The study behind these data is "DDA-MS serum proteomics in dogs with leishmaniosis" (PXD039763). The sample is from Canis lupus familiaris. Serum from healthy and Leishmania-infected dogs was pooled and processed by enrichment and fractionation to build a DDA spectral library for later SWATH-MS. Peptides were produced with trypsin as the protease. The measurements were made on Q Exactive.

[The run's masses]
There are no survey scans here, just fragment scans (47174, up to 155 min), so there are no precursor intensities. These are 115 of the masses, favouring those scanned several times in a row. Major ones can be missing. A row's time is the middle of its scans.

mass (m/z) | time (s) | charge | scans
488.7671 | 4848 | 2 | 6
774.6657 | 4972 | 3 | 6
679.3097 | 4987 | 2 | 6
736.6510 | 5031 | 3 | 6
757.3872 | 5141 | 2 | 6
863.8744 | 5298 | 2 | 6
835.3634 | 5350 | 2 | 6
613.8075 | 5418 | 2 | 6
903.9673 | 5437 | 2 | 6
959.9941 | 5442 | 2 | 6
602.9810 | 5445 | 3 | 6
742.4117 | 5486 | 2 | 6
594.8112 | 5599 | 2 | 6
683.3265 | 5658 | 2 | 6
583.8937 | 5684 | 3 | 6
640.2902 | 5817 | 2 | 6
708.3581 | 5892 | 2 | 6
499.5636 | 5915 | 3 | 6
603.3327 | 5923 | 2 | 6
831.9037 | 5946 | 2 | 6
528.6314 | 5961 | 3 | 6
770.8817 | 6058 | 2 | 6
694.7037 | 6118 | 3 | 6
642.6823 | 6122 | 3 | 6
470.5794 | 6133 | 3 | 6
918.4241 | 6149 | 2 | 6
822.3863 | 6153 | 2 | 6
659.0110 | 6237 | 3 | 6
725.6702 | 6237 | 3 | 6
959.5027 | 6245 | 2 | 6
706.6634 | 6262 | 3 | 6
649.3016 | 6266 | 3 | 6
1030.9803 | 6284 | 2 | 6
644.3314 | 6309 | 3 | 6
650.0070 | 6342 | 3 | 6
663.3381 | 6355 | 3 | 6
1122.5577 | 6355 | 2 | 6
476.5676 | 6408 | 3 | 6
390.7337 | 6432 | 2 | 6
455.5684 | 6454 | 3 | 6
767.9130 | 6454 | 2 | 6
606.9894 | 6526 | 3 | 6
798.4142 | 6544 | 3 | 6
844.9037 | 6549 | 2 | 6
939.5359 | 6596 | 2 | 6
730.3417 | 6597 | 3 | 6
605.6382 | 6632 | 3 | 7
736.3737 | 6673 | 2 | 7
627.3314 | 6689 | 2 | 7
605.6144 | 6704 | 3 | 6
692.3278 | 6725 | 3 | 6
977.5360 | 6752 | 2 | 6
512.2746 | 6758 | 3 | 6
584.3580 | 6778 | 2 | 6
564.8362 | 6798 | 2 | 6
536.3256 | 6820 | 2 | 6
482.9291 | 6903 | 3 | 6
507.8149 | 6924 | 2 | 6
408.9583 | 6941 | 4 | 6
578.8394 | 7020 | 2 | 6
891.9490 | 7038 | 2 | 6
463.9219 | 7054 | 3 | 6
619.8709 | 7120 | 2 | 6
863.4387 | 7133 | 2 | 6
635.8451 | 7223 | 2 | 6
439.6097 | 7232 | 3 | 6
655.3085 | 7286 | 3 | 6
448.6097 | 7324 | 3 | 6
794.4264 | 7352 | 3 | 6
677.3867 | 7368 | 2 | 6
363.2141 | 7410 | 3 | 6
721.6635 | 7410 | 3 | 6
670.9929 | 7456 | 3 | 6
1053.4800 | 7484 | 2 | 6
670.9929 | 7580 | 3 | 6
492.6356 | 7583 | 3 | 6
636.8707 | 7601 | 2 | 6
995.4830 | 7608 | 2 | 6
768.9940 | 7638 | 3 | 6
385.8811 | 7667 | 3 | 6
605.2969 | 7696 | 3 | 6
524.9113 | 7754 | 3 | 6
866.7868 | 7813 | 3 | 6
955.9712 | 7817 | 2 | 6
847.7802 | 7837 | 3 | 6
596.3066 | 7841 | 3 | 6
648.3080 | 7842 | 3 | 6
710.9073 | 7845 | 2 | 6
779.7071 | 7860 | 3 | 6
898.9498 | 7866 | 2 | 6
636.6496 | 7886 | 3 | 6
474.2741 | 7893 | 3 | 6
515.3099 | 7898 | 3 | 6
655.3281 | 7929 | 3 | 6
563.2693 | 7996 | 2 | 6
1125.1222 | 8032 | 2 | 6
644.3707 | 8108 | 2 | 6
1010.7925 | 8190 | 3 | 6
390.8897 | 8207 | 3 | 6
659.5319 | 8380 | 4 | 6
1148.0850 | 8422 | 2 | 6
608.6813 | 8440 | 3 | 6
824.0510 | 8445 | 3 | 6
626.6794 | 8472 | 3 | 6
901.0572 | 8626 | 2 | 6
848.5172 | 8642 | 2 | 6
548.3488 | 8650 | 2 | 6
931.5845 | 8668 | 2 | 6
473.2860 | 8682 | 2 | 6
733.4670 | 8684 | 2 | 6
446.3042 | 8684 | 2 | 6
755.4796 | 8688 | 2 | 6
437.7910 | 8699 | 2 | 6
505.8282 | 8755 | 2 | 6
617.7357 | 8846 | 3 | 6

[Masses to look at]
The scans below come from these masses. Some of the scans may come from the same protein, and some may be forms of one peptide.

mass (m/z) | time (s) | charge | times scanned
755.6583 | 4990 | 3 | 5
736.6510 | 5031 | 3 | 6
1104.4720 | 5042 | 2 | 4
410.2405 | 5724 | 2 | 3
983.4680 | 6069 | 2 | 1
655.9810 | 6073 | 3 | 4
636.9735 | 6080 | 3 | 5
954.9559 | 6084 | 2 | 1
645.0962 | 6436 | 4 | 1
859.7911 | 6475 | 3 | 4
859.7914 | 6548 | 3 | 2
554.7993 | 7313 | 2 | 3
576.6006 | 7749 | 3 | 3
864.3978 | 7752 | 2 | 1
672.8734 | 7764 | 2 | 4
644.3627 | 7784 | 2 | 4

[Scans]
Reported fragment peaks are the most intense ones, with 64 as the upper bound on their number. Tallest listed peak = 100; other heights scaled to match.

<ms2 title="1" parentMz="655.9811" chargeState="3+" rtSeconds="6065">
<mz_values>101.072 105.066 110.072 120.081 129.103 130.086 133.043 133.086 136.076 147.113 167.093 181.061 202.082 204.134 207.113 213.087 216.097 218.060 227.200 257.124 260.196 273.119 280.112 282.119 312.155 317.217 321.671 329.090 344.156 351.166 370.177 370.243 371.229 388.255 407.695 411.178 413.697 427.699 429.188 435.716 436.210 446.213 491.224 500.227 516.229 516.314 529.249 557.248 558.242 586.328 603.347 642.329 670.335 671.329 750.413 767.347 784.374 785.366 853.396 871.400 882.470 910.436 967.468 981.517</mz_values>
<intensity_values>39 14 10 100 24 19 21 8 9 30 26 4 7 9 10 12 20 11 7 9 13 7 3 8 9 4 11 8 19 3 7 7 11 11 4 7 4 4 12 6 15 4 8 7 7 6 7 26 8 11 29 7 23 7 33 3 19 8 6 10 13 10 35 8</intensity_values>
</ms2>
Plausible peptides:
#1 [Carbamidomethyl]-FSHQLNSQGC[Carbamidomethyl]FSQQIK, 0.40
#2 FSH[Carbamidomethyl]QLNSQGC[Carbamidomethyl]FSQQIK, 0.35
#3 anything else, 0.25
The peaks do not settle the modification site.
Matched peaks under the best match: 147.113 y1, 260.196 y2, 388.255 y3, 516.314 y4, 603.347 y5, 750.413 y6, 910.436 y7, 967.468 y8, 429.188 b3, 557.248 b4, 670.335 b5, 784.374 b6, 871.400 b7, 436.210 b7^2+, 129.103 y1-H2O, 130.086 y1-NH3, 370.243 y3-H2O, 371.229 y3-NH3, 411.178 b3-H2O, 767.347 b6-NH3, 853.396 b7-H2O, 427.699 b7-NH3^2+, 529.249 a4, 202.082 int. NS, 216.097 int. SQ, 218.060 int. GC[Carbamidomethyl], 257.124 int. QQ, 273.119 int. SQG, 344.156 int. SQQ, 491.224 int. FSQQ, 101.072 Q immonium, 110.072 H immonium, 120.081 F immonium, 133.043 C(cam) immonium

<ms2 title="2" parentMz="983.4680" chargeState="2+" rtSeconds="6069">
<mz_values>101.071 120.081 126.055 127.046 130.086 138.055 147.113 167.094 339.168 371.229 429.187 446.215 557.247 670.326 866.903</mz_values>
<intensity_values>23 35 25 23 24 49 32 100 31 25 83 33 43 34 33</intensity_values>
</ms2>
Plausible peptides:
#1 [Carbamidomethyl]-FSHQLNSQGC[Carbamidomethyl]FSQQIK, 0.30
#2 FSH[Carbamidomethyl]QLNSQGC[Carbamidomethyl]FSQQIK, 0.10
#3 anything else, 0.60
The peaks do not settle the modification site.
Matched peaks under the best match: 147.113 y1, 429.187 b3, 557.247 b4, 670.326 b5, 130.086 y1-NH3, 371.229 y3-NH3, 101.071 Q immonium, 120.081 F immonium

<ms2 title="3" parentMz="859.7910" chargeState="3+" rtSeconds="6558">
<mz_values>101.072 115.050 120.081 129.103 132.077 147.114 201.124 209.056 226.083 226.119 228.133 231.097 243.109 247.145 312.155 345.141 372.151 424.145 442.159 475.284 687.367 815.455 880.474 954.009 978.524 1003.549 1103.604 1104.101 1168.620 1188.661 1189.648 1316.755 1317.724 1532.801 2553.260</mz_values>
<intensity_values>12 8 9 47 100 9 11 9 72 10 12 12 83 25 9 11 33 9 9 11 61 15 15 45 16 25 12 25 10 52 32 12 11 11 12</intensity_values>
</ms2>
Plausible peptides:
#1 NQESLVFVQTDKPIYKPDQTVK, 0.99
Matched peaks: 147.114 y1, 475.284 y4, 687.367 y6, 815.455 y7, 978.524 y8, 1188.661 y10, 1316.755 y11, 880.474 y15^2+, 954.009 y16^2+, 1003.549 y17^2+, 1103.604 y19^2+, 243.109 b2, 372.151 b3, 129.103 y1-H2O, 226.083 b2-NH3, 442.159 b4-NH3, 201.124 int. SL, 228.133 int. VQ, 247.145 int. VF, 345.141 int. QES, 101.072 Q immonium, 120.081 F immonium, 1104.101 y19^2+ iso1

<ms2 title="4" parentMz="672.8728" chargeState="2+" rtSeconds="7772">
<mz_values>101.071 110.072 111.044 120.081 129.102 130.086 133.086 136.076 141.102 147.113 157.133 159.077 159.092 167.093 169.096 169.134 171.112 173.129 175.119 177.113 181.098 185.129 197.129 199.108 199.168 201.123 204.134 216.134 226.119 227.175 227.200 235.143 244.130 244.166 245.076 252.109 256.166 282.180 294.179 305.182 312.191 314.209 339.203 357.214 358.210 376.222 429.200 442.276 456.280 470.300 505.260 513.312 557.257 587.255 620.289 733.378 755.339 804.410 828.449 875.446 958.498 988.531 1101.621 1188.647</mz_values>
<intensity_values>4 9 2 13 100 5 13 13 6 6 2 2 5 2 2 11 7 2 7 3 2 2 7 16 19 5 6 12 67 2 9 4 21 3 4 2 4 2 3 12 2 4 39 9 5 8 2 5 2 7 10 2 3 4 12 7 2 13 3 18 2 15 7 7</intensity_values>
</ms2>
Plausible peptides:
#1 KDLISLD[Carbamidomethyl]TSPAK, 0.35
#2 anything else, 0.65
Matched peaks: 147.113 y1, 875.446 y8, 988.531 y9, 1101.621 y10, 244.130 b2, 357.214 b3, 470.300 b4, 129.102 y1-H2O, 130.086 y1-NH3, 201.123 y2-NH3, 226.119 b2-H2O, 339.203 b3-H2O, 216.134 a2, 314.209 int. LIS

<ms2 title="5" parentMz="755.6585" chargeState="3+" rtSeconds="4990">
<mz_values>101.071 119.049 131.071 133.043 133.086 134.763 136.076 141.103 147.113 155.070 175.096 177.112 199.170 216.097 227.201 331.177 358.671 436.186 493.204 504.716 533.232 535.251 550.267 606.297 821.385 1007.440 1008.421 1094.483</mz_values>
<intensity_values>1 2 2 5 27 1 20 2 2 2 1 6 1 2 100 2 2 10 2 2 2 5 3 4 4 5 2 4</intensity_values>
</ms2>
Plausible peptides:
#1 [Carbamidomethyl]-KYSNPSNC[Carbamidomethyl]YSGESQAVC[Carbamidomethyl]EK, 0.70
#2 anything else, 0.30
Matched peaks: 147.113 y1, 436.186 y3, 535.251 y4, 606.297 y5, 821.385 y7, 1007.440 y9, 1094.483 y10, 175.096 b2^2+, 550.267 b4, 1008.421 b8, 504.716 b8^2+, 331.177 b2-H2O, 533.232 b4-NH3, 358.671 b6-H2O^2+, 101.071 Q immonium, 133.043 C(cam) immonium, 136.076 Y immonium

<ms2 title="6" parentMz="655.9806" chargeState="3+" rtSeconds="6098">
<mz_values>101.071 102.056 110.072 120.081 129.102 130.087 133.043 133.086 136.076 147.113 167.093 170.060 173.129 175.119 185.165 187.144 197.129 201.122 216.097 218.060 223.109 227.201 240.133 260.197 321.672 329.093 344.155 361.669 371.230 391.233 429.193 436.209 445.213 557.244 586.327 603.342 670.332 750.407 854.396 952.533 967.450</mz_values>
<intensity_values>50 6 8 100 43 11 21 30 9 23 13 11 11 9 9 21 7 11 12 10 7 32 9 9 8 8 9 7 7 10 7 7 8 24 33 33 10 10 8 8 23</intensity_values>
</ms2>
Plausible peptides:
#1 [Carbamidomethyl]-FSHQLNSQGC[Carbamidomethyl]FSQQIK, 0.40
#2 FSH[Carbamidomethyl]QLNSQGC[Carbamidomethyl]FSQQIK, 0.30
#3 anything else, 0.30
The peaks do not settle the modification site.
Matched peaks under the best match: 147.113 y1, 260.197 y2, 603.342 y5, 750.407 y6, 967.450 y8, 429.193 b3, 557.244 b4, 670.332 b5, 436.209 b7^2+, 129.102 y1-H2O, 130.087 y1-NH3, 371.230 y3-NH3, 586.327 y5-NH3, 854.396 b7-NH3, 216.097 int. SQ, 218.060 int. GC[Carbamidomethyl], 344.155 int. SQQ, 101.071 Q immonium, 110.072 H immonium, 120.081 F immonium, 133.043 C(cam) immonium

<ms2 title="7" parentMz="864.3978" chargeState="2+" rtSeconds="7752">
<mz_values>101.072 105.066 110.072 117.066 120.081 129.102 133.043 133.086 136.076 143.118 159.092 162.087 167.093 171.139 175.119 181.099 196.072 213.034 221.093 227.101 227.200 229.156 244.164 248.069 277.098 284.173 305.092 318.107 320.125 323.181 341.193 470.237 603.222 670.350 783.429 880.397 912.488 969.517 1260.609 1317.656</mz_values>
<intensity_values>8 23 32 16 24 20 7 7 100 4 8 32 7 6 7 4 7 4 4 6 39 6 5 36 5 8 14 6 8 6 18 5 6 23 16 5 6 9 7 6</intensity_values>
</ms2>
Plausible peptides:
#1 SC[Carbamidomethyl]YGYQWLSIEH[Carbamidomethyl]K, 0.75
#2 anything else, 0.25
Matched peaks: 341.193 y2, 470.237 y3, 670.350 y5, 783.429 y6, 969.517 y7, 1317.656 y10, 248.069 b2, 129.102 y1-H2O, 323.181 y2-H2O, 221.093 int. YG, 101.072 Q immonium, 110.072 H immonium, 133.043 C(cam) immonium, 136.076 Y immonium, 159.092 W immonium

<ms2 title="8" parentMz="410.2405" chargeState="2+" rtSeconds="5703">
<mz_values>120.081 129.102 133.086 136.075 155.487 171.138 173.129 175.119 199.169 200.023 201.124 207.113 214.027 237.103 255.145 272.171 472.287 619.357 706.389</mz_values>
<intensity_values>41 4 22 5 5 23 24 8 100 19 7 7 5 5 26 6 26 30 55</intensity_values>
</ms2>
Plausible peptides:
#1 ISFTVPR, 0.99
Matched peaks: 175.119 y1, 272.171 y2, 472.287 y4, 619.357 y5, 706.389 y6, 201.124 b2, 255.145 y2-NH3, 173.129 a2, 120.081 F immonium

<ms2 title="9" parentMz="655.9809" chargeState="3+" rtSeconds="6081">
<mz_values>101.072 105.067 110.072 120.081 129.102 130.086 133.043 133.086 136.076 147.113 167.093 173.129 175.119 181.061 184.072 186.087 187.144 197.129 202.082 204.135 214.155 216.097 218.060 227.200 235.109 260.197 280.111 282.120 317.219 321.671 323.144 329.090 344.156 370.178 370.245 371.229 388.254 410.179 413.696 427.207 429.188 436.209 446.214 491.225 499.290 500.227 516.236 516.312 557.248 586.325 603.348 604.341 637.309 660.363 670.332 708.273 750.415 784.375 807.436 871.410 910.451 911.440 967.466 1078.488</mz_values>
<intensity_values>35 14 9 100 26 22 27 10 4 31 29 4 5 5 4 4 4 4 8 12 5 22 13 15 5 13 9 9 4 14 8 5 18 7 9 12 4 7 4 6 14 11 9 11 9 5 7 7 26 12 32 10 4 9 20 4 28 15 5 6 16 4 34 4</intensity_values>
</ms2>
Plausible peptides:
#1 FSH[Carbamidomethyl]QLNSQGC[Carbamidomethyl]FSQQIK, 0.50
#2 [Carbamidomethyl]-FSHQLNSQGC[Carbamidomethyl]FSQQIK, 0.35
The peaks do not settle the modification site.
Matched peaks under the best match: 147.113 y1, 260.197 y2, 388.254 y3, 516.312 y4, 603.348 y5, 750.415 y6, 910.451 y7, 967.466 y8, 235.109 b2, 429.188 b3, 557.248 b4, 670.332 b5, 784.375 b6, 871.410 b7, 436.209 b7^2+, 129.102 y1-H2O, 130.086 y1-NH3, 370.245 y3-H2O, 371.229 y3-NH3, 499.290 y4-NH3, 586.325 y5-NH3, 1078.488 y9-NH3, 427.207 b7-H2O^2+, 491.225 b8-H2O^2+, 184.072 int. NS-H2O, 186.087 int. QG, 202.082 int. NS, 216.097 int. SQ, 218.060 int. GC[Carbamidomethyl], 282.120 int. SH[Carbamidomethyl], 323.144 int. H[Carbamidomethyl]Q, 344.156 int. SQQ, 410.179 int. SH[Carbamidomethyl]Q, 101.072 Q immonium, 110.072 H immonium, 120.081 F immonium, 133.043 C(cam) immonium

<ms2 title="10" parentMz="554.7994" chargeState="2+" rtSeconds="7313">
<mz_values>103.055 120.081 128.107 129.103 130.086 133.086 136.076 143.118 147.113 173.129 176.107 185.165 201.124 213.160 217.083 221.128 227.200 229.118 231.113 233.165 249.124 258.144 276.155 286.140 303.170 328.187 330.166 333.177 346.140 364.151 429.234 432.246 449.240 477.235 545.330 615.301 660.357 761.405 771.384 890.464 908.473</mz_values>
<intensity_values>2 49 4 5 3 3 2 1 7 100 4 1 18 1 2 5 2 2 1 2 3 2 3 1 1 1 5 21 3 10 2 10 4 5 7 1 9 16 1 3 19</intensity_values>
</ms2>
Plausible peptides:
#1 SLFTDLVGEK, 0.99
Matched peaks: 147.113 y1, 276.155 y2, 333.177 y3, 432.246 y4, 545.330 y5, 660.357 y6, 761.405 y7, 908.473 y8, 201.124 b2, 449.240 b4, 129.103 y1-H2O, 130.086 y1-NH3, 258.144 y2-H2O, 890.464 y8-H2O, 173.129 a2, 185.165 int. LV-CO, 213.160 int. LV, 217.083 int. TD, 221.128 int. FT-CO, 229.118 int. DL, 231.113 int. FT-H2O, 249.124 int. FT, 286.140 int. VGE, 328.187 int. DLV, 330.166 int. TDL, 346.140 int. FTD-H2O, 364.151 int. FTD, 429.234 int. TDLV, 477.235 int. LFTD, 120.081 F immonium

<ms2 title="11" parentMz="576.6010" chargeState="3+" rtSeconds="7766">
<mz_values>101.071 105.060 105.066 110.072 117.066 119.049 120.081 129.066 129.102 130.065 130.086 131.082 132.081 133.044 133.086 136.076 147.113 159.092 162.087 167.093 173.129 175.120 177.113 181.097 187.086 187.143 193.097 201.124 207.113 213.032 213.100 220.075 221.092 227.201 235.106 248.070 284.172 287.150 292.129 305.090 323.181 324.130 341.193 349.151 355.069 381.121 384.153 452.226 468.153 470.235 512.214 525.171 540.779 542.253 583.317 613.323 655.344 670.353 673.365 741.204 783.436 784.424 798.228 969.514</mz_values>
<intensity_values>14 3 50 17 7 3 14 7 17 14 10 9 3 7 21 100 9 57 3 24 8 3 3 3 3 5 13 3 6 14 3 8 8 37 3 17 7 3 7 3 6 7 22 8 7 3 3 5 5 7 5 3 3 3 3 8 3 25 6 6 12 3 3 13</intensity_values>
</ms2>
Plausible peptides:
#1 SC[Carbamidomethyl]YGYQWLSIEH[Carbamidomethyl]K, 0.75
#2 anything else, 0.25
Matched peaks: 147.113 y1, 341.193 y2, 470.235 y3, 583.317 y4, 670.353 y5, 783.436 y6, 969.514 y7, 248.070 b2, 468.153 b4, 129.102 y1-H2O, 130.086 y1-NH3, 323.181 y2-H2O, 452.226 y3-H2O, 540.779 y8-NH3^2+, 220.075 a2, 173.129 int. LS-CO, 193.097 int. YG-CO, 201.124 int. LS, 221.092 int. YG, 292.129 int. YQ, 324.130 int. EH[Carbamidomethyl], 349.151 int. GYQ, 381.121 int. C[Carbamidomethyl]YG, 384.153 int. YGY, 512.214 int. YGYQ, 101.071 Q immonium, 110.072 H immonium, 133.044 C(cam) immonium, 136.076 Y immonium, 159.092 W immonium

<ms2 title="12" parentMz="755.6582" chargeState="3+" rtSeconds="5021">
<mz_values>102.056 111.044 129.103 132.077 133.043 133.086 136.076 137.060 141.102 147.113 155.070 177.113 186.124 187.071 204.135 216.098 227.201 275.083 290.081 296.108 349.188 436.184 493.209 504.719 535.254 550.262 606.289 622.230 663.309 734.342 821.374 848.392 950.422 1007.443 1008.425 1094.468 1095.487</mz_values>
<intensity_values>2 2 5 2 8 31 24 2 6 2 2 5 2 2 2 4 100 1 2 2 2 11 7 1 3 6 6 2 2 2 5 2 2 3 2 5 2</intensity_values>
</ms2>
Plausible peptides:
#1 [Carbamidomethyl]-KYSNPSNC[Carbamidomethyl]YSGESQAVC[Carbamidomethyl]EK, 0.80
#2 K[Carbamidomethyl]YSNPSNC[Carbamidomethyl]YSGESQAVC[Carbamidomethyl]EK, 0.05
The peaks do not settle the modification site.
Matched peaks under the best match: 147.113 y1, 436.184 y3, 535.254 y4, 606.289 y5, 821.374 y7, 950.422 y8, 1007.443 y9, 1094.468 y10, 186.124 b1, 349.188 b2, 550.262 b4, 734.342 b6, 848.392 b7, 1008.425 b8, 504.719 b8^2+, 129.103 y1-H2O, 622.230 int. PSNC[Carbamidomethyl]Y, 102.056 E immonium, 133.043 C(cam) immonium, 136.076 Y immonium

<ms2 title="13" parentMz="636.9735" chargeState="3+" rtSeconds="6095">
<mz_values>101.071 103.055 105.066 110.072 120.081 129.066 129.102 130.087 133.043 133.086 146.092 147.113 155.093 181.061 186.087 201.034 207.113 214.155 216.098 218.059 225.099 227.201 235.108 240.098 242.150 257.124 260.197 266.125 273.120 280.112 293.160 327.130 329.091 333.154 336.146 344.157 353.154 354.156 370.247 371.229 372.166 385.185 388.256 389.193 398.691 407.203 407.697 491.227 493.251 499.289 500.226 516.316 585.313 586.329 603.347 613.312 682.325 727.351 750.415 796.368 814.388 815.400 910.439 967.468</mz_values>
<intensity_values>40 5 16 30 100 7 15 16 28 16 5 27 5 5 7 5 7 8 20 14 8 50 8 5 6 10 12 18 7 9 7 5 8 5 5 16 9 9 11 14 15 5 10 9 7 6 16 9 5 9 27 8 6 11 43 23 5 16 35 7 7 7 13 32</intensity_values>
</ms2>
Plausible peptides:
#1 FSHQLNSQGC[Carbamidomethyl]FSQQIK, 0.99
Matched peaks: 147.113 y1, 260.197 y2, 388.256 y3, 516.316 y4, 603.347 y5, 750.415 y6, 910.439 y7, 967.468 y8, 235.108 b2, 372.166 b3, 500.226 b4, 613.312 b5, 727.351 b6, 814.388 b7, 407.697 b7^2+, 129.102 y1-H2O, 130.087 y1-NH3, 370.247 y3-H2O, 371.229 y3-NH3, 499.289 y4-NH3, 354.156 b3-H2O, 796.368 b7-H2O, 398.691 b7-H2O^2+, 491.227 b9-H2O^2+, 207.113 a2, 585.313 a5, 186.087 int. QG, 214.155 int. QL-CO, 216.098 int. SQ, 218.059 int. GC[Carbamidomethyl], 225.099 int. SH, 242.150 int. QL, 257.124 int. QQ, 266.125 int. HQ, 273.120 int. SQG, 344.157 int. SQQ, 493.251 int. HQLN, 101.071 Q immonium, 110.072 H immonium, 120.081 F immonium, 133.043 C(cam) immonium

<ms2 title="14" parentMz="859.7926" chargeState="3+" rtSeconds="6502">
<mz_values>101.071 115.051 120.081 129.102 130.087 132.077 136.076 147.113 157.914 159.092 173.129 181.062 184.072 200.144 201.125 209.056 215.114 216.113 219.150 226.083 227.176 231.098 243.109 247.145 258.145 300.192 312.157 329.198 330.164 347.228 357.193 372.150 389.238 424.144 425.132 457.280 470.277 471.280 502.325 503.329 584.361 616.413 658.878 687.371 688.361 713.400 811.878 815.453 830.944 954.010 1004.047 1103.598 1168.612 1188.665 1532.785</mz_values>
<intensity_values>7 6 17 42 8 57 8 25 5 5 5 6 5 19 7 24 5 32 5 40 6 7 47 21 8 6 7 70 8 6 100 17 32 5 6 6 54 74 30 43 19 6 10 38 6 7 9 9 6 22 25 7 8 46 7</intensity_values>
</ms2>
Same precursor as scan 3. The peaks in common include that scan's b2, b3, y1, y6, y7, y10, y16^2+ and y19^2+.
Plausible peptides:
#1 NQESLVFVQTDKPIYKPDQTVK, 0.90
Matched peaks: 147.113 y1, 347.228 y3, 687.371 y6, 815.453 y7, 1188.665 y10, 658.878 y11^2+, 830.944 y14^2+, 954.010 y16^2+, 1103.598 y19^2+, 243.109 b2, 372.150 b3, 129.102 y1-H2O, 130.087 y1-NH3, 457.280 y4-H2O, 226.083 b2-NH3, 215.114 a2, 300.192 int. SLV, 330.164 int. ESL, 101.071 Q immonium, 120.081 F immonium, 136.076 Y immonium

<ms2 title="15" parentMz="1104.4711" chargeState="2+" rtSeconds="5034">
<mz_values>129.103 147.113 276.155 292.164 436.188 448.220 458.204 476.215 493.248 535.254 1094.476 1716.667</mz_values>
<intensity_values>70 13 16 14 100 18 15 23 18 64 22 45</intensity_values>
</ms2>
Plausible peptides:
#1 KYSNPSNC[Carbamidomethyl]YSGESQAVC[Carbamidomethyl]EK, 0.90
Matched peaks: 147.113 y1, 276.155 y2, 436.188 y3, 535.254 y4, 1094.476 y10, 292.164 b2, 493.248 b4, 129.103 y1-H2O, 476.215 b4-NH3

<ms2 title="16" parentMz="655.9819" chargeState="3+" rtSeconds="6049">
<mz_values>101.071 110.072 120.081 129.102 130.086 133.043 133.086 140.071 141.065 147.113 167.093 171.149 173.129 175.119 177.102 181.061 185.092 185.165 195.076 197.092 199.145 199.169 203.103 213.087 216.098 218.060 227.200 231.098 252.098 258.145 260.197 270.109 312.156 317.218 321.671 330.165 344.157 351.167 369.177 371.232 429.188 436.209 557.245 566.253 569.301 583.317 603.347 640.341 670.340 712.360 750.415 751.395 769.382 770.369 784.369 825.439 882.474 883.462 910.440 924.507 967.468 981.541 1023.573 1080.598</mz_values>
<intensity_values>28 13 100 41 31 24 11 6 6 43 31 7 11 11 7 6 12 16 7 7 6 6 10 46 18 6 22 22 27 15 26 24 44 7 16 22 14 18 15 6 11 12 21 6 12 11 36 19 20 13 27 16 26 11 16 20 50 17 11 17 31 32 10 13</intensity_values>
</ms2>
Plausible peptides:
#1 [Carbamidomethyl]-FSHQLNSQGC[Carbamidomethyl]FSQQIK, 0.45
#2 FSH[Carbamidomethyl]QLNSQGC[Carbamidomethyl]FSQQIK, 0.30
#3 anything else, 0.25
The peaks do not settle the modification site.
Matched peaks under the best match: 147.113 y1, 260.197 y2, 603.347 y5, 750.415 y6, 910.440 y7, 967.468 y8, 769.382 y13^2+, 429.188 b3, 557.245 b4, 670.340 b5, 784.369 b6, 436.209 b7^2+, 129.102 y1-H2O, 130.086 y1-NH3, 371.232 y3-NH3, 177.102 a1, 344.157 int. SQQ, 101.071 Q immonium, 110.072 H immonium, 120.081 F immonium, 133.043 C(cam) immonium

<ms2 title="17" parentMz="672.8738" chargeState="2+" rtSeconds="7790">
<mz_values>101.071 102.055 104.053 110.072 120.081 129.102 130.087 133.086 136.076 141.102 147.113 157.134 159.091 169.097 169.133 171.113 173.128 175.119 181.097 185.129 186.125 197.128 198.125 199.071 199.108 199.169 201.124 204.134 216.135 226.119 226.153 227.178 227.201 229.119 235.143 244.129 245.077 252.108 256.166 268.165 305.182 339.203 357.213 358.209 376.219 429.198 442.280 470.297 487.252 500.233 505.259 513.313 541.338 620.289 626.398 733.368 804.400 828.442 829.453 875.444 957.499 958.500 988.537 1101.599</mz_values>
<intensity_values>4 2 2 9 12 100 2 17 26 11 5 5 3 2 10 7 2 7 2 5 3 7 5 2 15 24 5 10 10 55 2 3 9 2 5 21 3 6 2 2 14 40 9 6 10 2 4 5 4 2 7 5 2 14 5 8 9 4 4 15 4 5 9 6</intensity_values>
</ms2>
Plausible peptides:
#1 KDLISLD[Carbamidomethyl]TSPAK, 0.35
#2 anything else, 0.65
Matched peaks: 147.113 y1, 875.444 y8, 988.537 y9, 244.129 b2, 357.213 b3, 470.297 b4, 129.102 y1-H2O, 130.087 y1-NH3, 201.124 y2-NH3, 226.119 b2-H2O, 339.203 b3-H2O, 216.135 a2

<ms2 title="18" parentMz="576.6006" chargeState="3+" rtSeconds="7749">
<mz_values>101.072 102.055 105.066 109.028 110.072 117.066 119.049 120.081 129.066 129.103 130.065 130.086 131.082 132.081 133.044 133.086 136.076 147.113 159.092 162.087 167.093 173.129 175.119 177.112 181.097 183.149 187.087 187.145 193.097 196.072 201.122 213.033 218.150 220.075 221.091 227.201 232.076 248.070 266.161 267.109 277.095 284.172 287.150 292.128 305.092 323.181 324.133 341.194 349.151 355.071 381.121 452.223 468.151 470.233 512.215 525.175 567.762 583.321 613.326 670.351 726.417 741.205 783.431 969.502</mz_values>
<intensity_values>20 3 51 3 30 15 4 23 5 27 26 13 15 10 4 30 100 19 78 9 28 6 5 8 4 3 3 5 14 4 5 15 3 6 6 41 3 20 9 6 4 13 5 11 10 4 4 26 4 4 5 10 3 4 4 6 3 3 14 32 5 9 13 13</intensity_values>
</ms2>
Plausible peptides:
#1 SC[Carbamidomethyl]YGYQWLSIEH[Carbamidomethyl]K, 0.50
#2 SC[Carbamidomethyl]YGYQWLSIE[Carbamidomethyl]HK, 0.25
#3 anything else, 0.25
The peaks do not settle the modification site.
Matched peaks under the best match: 147.113 y1, 341.194 y2, 470.233 y3, 583.321 y4, 670.351 y5, 783.431 y6, 969.502 y7, 248.070 b2, 468.151 b4, 129.103 y1-H2O, 130.086 y1-NH3, 323.181 y2-H2O, 452.223 y3-H2O, 220.075 a2, 173.129 int. LS-CO, 193.097 int. YG-CO, 201.122 int. LS, 221.091 int. YG, 292.128 int. YQ, 324.133 int. EH[Carbamidomethyl], 349.151 int. GYQ, 381.121 int. C[Carbamidomethyl]YG, 512.215 int. YGYQ, 101.072 Q immonium, 102.055 E immonium, 110.072 H immonium, 133.044 C(cam) immonium, 136.076 Y immonium, 159.092 W immonium

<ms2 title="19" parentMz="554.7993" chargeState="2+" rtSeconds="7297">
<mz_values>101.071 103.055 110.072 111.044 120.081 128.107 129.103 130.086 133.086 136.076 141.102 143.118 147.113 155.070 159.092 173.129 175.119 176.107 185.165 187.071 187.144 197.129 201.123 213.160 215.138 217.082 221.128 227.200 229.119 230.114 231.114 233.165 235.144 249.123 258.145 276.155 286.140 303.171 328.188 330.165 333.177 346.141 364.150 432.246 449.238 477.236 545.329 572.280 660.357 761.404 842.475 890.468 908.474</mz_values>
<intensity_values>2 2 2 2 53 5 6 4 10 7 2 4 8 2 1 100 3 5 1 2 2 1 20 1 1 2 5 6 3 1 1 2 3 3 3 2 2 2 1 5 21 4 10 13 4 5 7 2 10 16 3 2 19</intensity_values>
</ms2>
The same precursor as scan 10 and at about the same time. Recurring here: scan 10's y1, y2, y3, y4, y5, y6, y7 and y8.
Plausible peptides:
#1 SLFTDLVGEK, 0.99
Matched peaks: 147.113 y1, 276.155 y2, 333.177 y3, 432.246 y4, 545.329 y5, 660.357 y6, 761.404 y7, 908.474 y8, 201.123 b2, 449.238 b4, 129.103 y1-H2O, 130.086 y1-NH3, 258.145 y2-H2O, 890.468 y8-H2O, 173.129 a2, 185.165 int. LV-CO, 187.071 int. GE, 213.160 int. LV, 217.082 int. TD, 221.128 int. FT-CO, 229.119 int. DL, 231.114 int. FT-H2O, 249.123 int. FT, 286.140 int. VGE, 328.188 int. DLV, 330.165 int. TDL, 346.141 int. FTD-H2O, 364.150 int. FTD, 477.236 int. LFTD, 120.081 F immonium

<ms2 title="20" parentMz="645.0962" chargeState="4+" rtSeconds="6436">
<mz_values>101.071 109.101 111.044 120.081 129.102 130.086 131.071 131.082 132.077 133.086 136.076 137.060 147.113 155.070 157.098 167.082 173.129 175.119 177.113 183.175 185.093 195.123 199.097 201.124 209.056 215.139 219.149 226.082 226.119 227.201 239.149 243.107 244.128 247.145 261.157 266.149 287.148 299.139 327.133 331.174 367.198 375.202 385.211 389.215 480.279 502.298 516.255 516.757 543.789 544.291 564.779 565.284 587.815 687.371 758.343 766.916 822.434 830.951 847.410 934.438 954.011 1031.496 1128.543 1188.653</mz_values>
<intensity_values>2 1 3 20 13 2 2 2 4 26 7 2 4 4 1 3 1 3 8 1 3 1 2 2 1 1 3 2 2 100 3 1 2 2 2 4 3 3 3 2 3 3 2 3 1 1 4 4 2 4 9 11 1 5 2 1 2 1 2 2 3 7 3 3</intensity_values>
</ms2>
Same neutral mass as scan 14, in a different charge state. The peaks in common include that scan's b2, y1, y6, y10, y14^2+ and y16^2+.
Plausible peptides:
#1 NQESLVFVQTDKPIYKPDQTVK, 0.90
Matched peaks: 147.113 y1, 687.371 y6, 1188.653 y10, 766.916 y13^2+, 830.951 y14^2+, 954.011 y16^2+, 243.107 b2, 129.102 y1-H2O, 130.086 y1-NH3, 287.148 y5-NH3^2+, 822.434 y14-NH3^2+, 226.082 b2-NH3, 101.071 Q immonium, 120.081 F immonium, 136.076 Y immonium

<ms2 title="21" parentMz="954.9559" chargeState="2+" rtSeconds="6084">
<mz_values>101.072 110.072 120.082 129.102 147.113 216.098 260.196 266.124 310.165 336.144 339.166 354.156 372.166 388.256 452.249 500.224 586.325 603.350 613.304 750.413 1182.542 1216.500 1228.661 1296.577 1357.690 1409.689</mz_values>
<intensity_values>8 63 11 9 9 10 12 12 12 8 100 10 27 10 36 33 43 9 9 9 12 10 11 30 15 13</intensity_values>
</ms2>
The same neutral mass as scan 13, in a different charge state and at about the same time. Shared peaks include scan 13's b3, b4, b5, y1, y2, y3, y5 and y6.
Plausible peptides:
#1 FSHQLNSQGC[Carbamidomethyl]FSQQIK, 0.99
Matched peaks: 147.113 y1, 260.196 y2, 388.256 y3, 603.350 y5, 750.413 y6, 1182.542 y10, 1296.577 y11, 1409.689 y12, 372.166 b3, 500.224 b4, 613.304 b5, 129.102 y1-H2O, 586.325 y5-NH3, 354.156 b3-H2O, 216.098 int. SQ, 266.124 int. HQ, 101.072 Q immonium, 110.072 H immonium, 120.082 F immonium

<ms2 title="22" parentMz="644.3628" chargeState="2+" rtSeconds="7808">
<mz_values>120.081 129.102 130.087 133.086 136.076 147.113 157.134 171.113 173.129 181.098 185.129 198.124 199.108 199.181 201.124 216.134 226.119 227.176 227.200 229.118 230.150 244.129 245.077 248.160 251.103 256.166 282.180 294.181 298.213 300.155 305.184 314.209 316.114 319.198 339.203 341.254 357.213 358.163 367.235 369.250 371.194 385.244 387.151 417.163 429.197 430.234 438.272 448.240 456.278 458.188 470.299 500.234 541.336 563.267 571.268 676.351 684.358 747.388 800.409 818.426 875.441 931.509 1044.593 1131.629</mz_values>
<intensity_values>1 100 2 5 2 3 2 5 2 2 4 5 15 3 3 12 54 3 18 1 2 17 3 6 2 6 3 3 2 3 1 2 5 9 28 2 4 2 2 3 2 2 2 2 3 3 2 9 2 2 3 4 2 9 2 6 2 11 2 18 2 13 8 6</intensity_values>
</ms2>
Plausible peptides:
#1 KDLISLDTSPAK, 0.65
#2 anything else, 0.35
Matched peaks: 147.113 y1, 818.426 y8, 931.509 y9, 1044.593 y10, 244.129 b2, 357.213 b3, 470.299 b4, 129.102 y1-H2O, 130.087 y1-NH3, 201.124 y2-NH3, 800.409 y8-H2O, 226.119 b2-H2O, 339.203 b3-H2O, 216.134 a2, 314.209 int. LIS

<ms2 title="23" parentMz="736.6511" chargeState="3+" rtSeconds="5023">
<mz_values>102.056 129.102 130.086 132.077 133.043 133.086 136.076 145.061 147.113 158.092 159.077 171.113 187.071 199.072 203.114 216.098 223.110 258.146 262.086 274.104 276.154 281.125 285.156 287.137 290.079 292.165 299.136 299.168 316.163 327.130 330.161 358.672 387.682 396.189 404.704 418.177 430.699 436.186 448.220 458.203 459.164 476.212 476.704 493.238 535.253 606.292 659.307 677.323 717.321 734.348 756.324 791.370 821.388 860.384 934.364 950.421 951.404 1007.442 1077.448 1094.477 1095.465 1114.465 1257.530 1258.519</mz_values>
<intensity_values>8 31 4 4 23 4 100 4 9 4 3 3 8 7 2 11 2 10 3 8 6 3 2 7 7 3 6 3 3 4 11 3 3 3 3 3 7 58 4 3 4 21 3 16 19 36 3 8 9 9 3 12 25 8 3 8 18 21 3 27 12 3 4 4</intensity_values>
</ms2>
Same neutral mass as scan 15, in a different charge state and at about the same time. The peaks in common include scan 15's b2, b4, y1, y2, y3, y4 and y10.
Plausible peptides:
#1 KYSNPSNC[Carbamidomethyl]YSGESQAVC[Carbamidomethyl]EK, 0.99
Matched peaks: 147.113 y1, 276.154 y2, 436.186 y3, 535.253 y4, 606.292 y5, 734.348 y6, 821.388 y7, 950.421 y8, 1007.442 y9, 1094.477 y10, 1257.530 y11, 292.165 b2, 493.238 b4, 677.323 b6, 791.370 b7, 396.189 b7^2+, 951.404 b8, 476.212 b8^2+, 1114.465 b9, 1258.519 b11, 129.102 y1-H2O, 130.086 y1-NH3, 258.146 y2-H2O, 418.177 y3-H2O, 717.321 y6-NH3, 358.672 y6-H2O^2+, 1077.448 y10-NH3, 287.137 b5-NH3^2+, 659.307 b6-H2O, 330.161 b6-H2O^2+, 387.682 b7-NH3^2+, 934.364 b8-NH3, 145.061 int. SG, 159.077 int. GE-CO, 171.113 int. AV, 187.071 int. GE, 216.098 int. SQ, 262.086 int. C[Carbamidomethyl]E-CO, 274.104 int. SGE, 281.125 int. SNP-H2O, 290.079 int. C[Carbamidomethyl]E, 299.136 int. SNP, 459.164 int. PSNC[Carbamidomethyl], 102.056 E immonium, 133.043 C(cam) immonium, 136.076 Y immonium

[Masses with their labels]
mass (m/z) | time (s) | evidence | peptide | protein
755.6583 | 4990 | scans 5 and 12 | [Carbamidomethyl]-KYSNPSNC[Carbamidomethyl]YSGESQAVC[Carbamidomethyl]EK (site uncertain) | A2M
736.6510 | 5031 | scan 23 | KYSNPSNC[Carbamidomethyl]YSGESQAVC[Carbamidomethyl]EK | A2M
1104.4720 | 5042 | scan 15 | KYSNPSNC[Carbamidomethyl]YSGESQAVC[Carbamidomethyl]EK | A2M
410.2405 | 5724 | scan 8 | ISFTVPR | A2M
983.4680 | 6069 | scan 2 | [Carbamidomethyl]-FSHQLNSQGC[Carbamidomethyl]FSQQIK (only a guess) | A2M, if the peptide is right
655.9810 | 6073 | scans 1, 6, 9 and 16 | FSH[Carbamidomethyl]QLNSQGC[Carbamidomethyl]FSQQIK (site uncertain) | A2M
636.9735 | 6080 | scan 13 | FSHQLNSQGC[Carbamidomethyl]FSQQIK | A2M
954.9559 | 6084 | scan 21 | FSHQLNSQGC[Carbamidomethyl]FSQQIK | A2M
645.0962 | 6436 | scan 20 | NQESLVFVQTDKPIYKPDQTVK | A2M
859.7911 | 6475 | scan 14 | NQESLVFVQTDKPIYKPDQTVK | A2M
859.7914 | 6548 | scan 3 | NQESLVFVQTDKPIYKPDQTVK | A2M
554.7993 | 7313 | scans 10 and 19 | SLFTDLVGEK | A2M
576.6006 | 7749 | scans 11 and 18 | SC[Carbamidomethyl]YGYQWLSIEH[Carbamidomethyl]K (uncertain) | A2M, if the peptide is right
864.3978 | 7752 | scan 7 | SC[Carbamidomethyl]YGYQWLSIEH[Carbamidomethyl]K (uncertain) | A2M, if the peptide is right
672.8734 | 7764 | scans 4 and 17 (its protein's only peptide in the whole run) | KDLISLD[Carbamidomethyl]TSPAK (only a guess) | SOX13, if the peptide is right (rests on one peptide)
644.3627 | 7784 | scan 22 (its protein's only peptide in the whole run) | KDLISLDTSPAK (uncertain) | SOX13, if the peptide is right (rests on one peptide)

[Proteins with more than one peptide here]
- Scans 3, 8, 9, 10, 12, 13, 14, 15, 19, 20, 21 and 23: 5 peptides of Alpha-2-macroglobulin (A2M, A0A8C0PDB0). These scans cover residues 72-81, 87-93, 124-145 and 271-305 of its 1475 residues. Scans 1, 2, 5, 6, 7, 11, 16 and 18 may belong here too.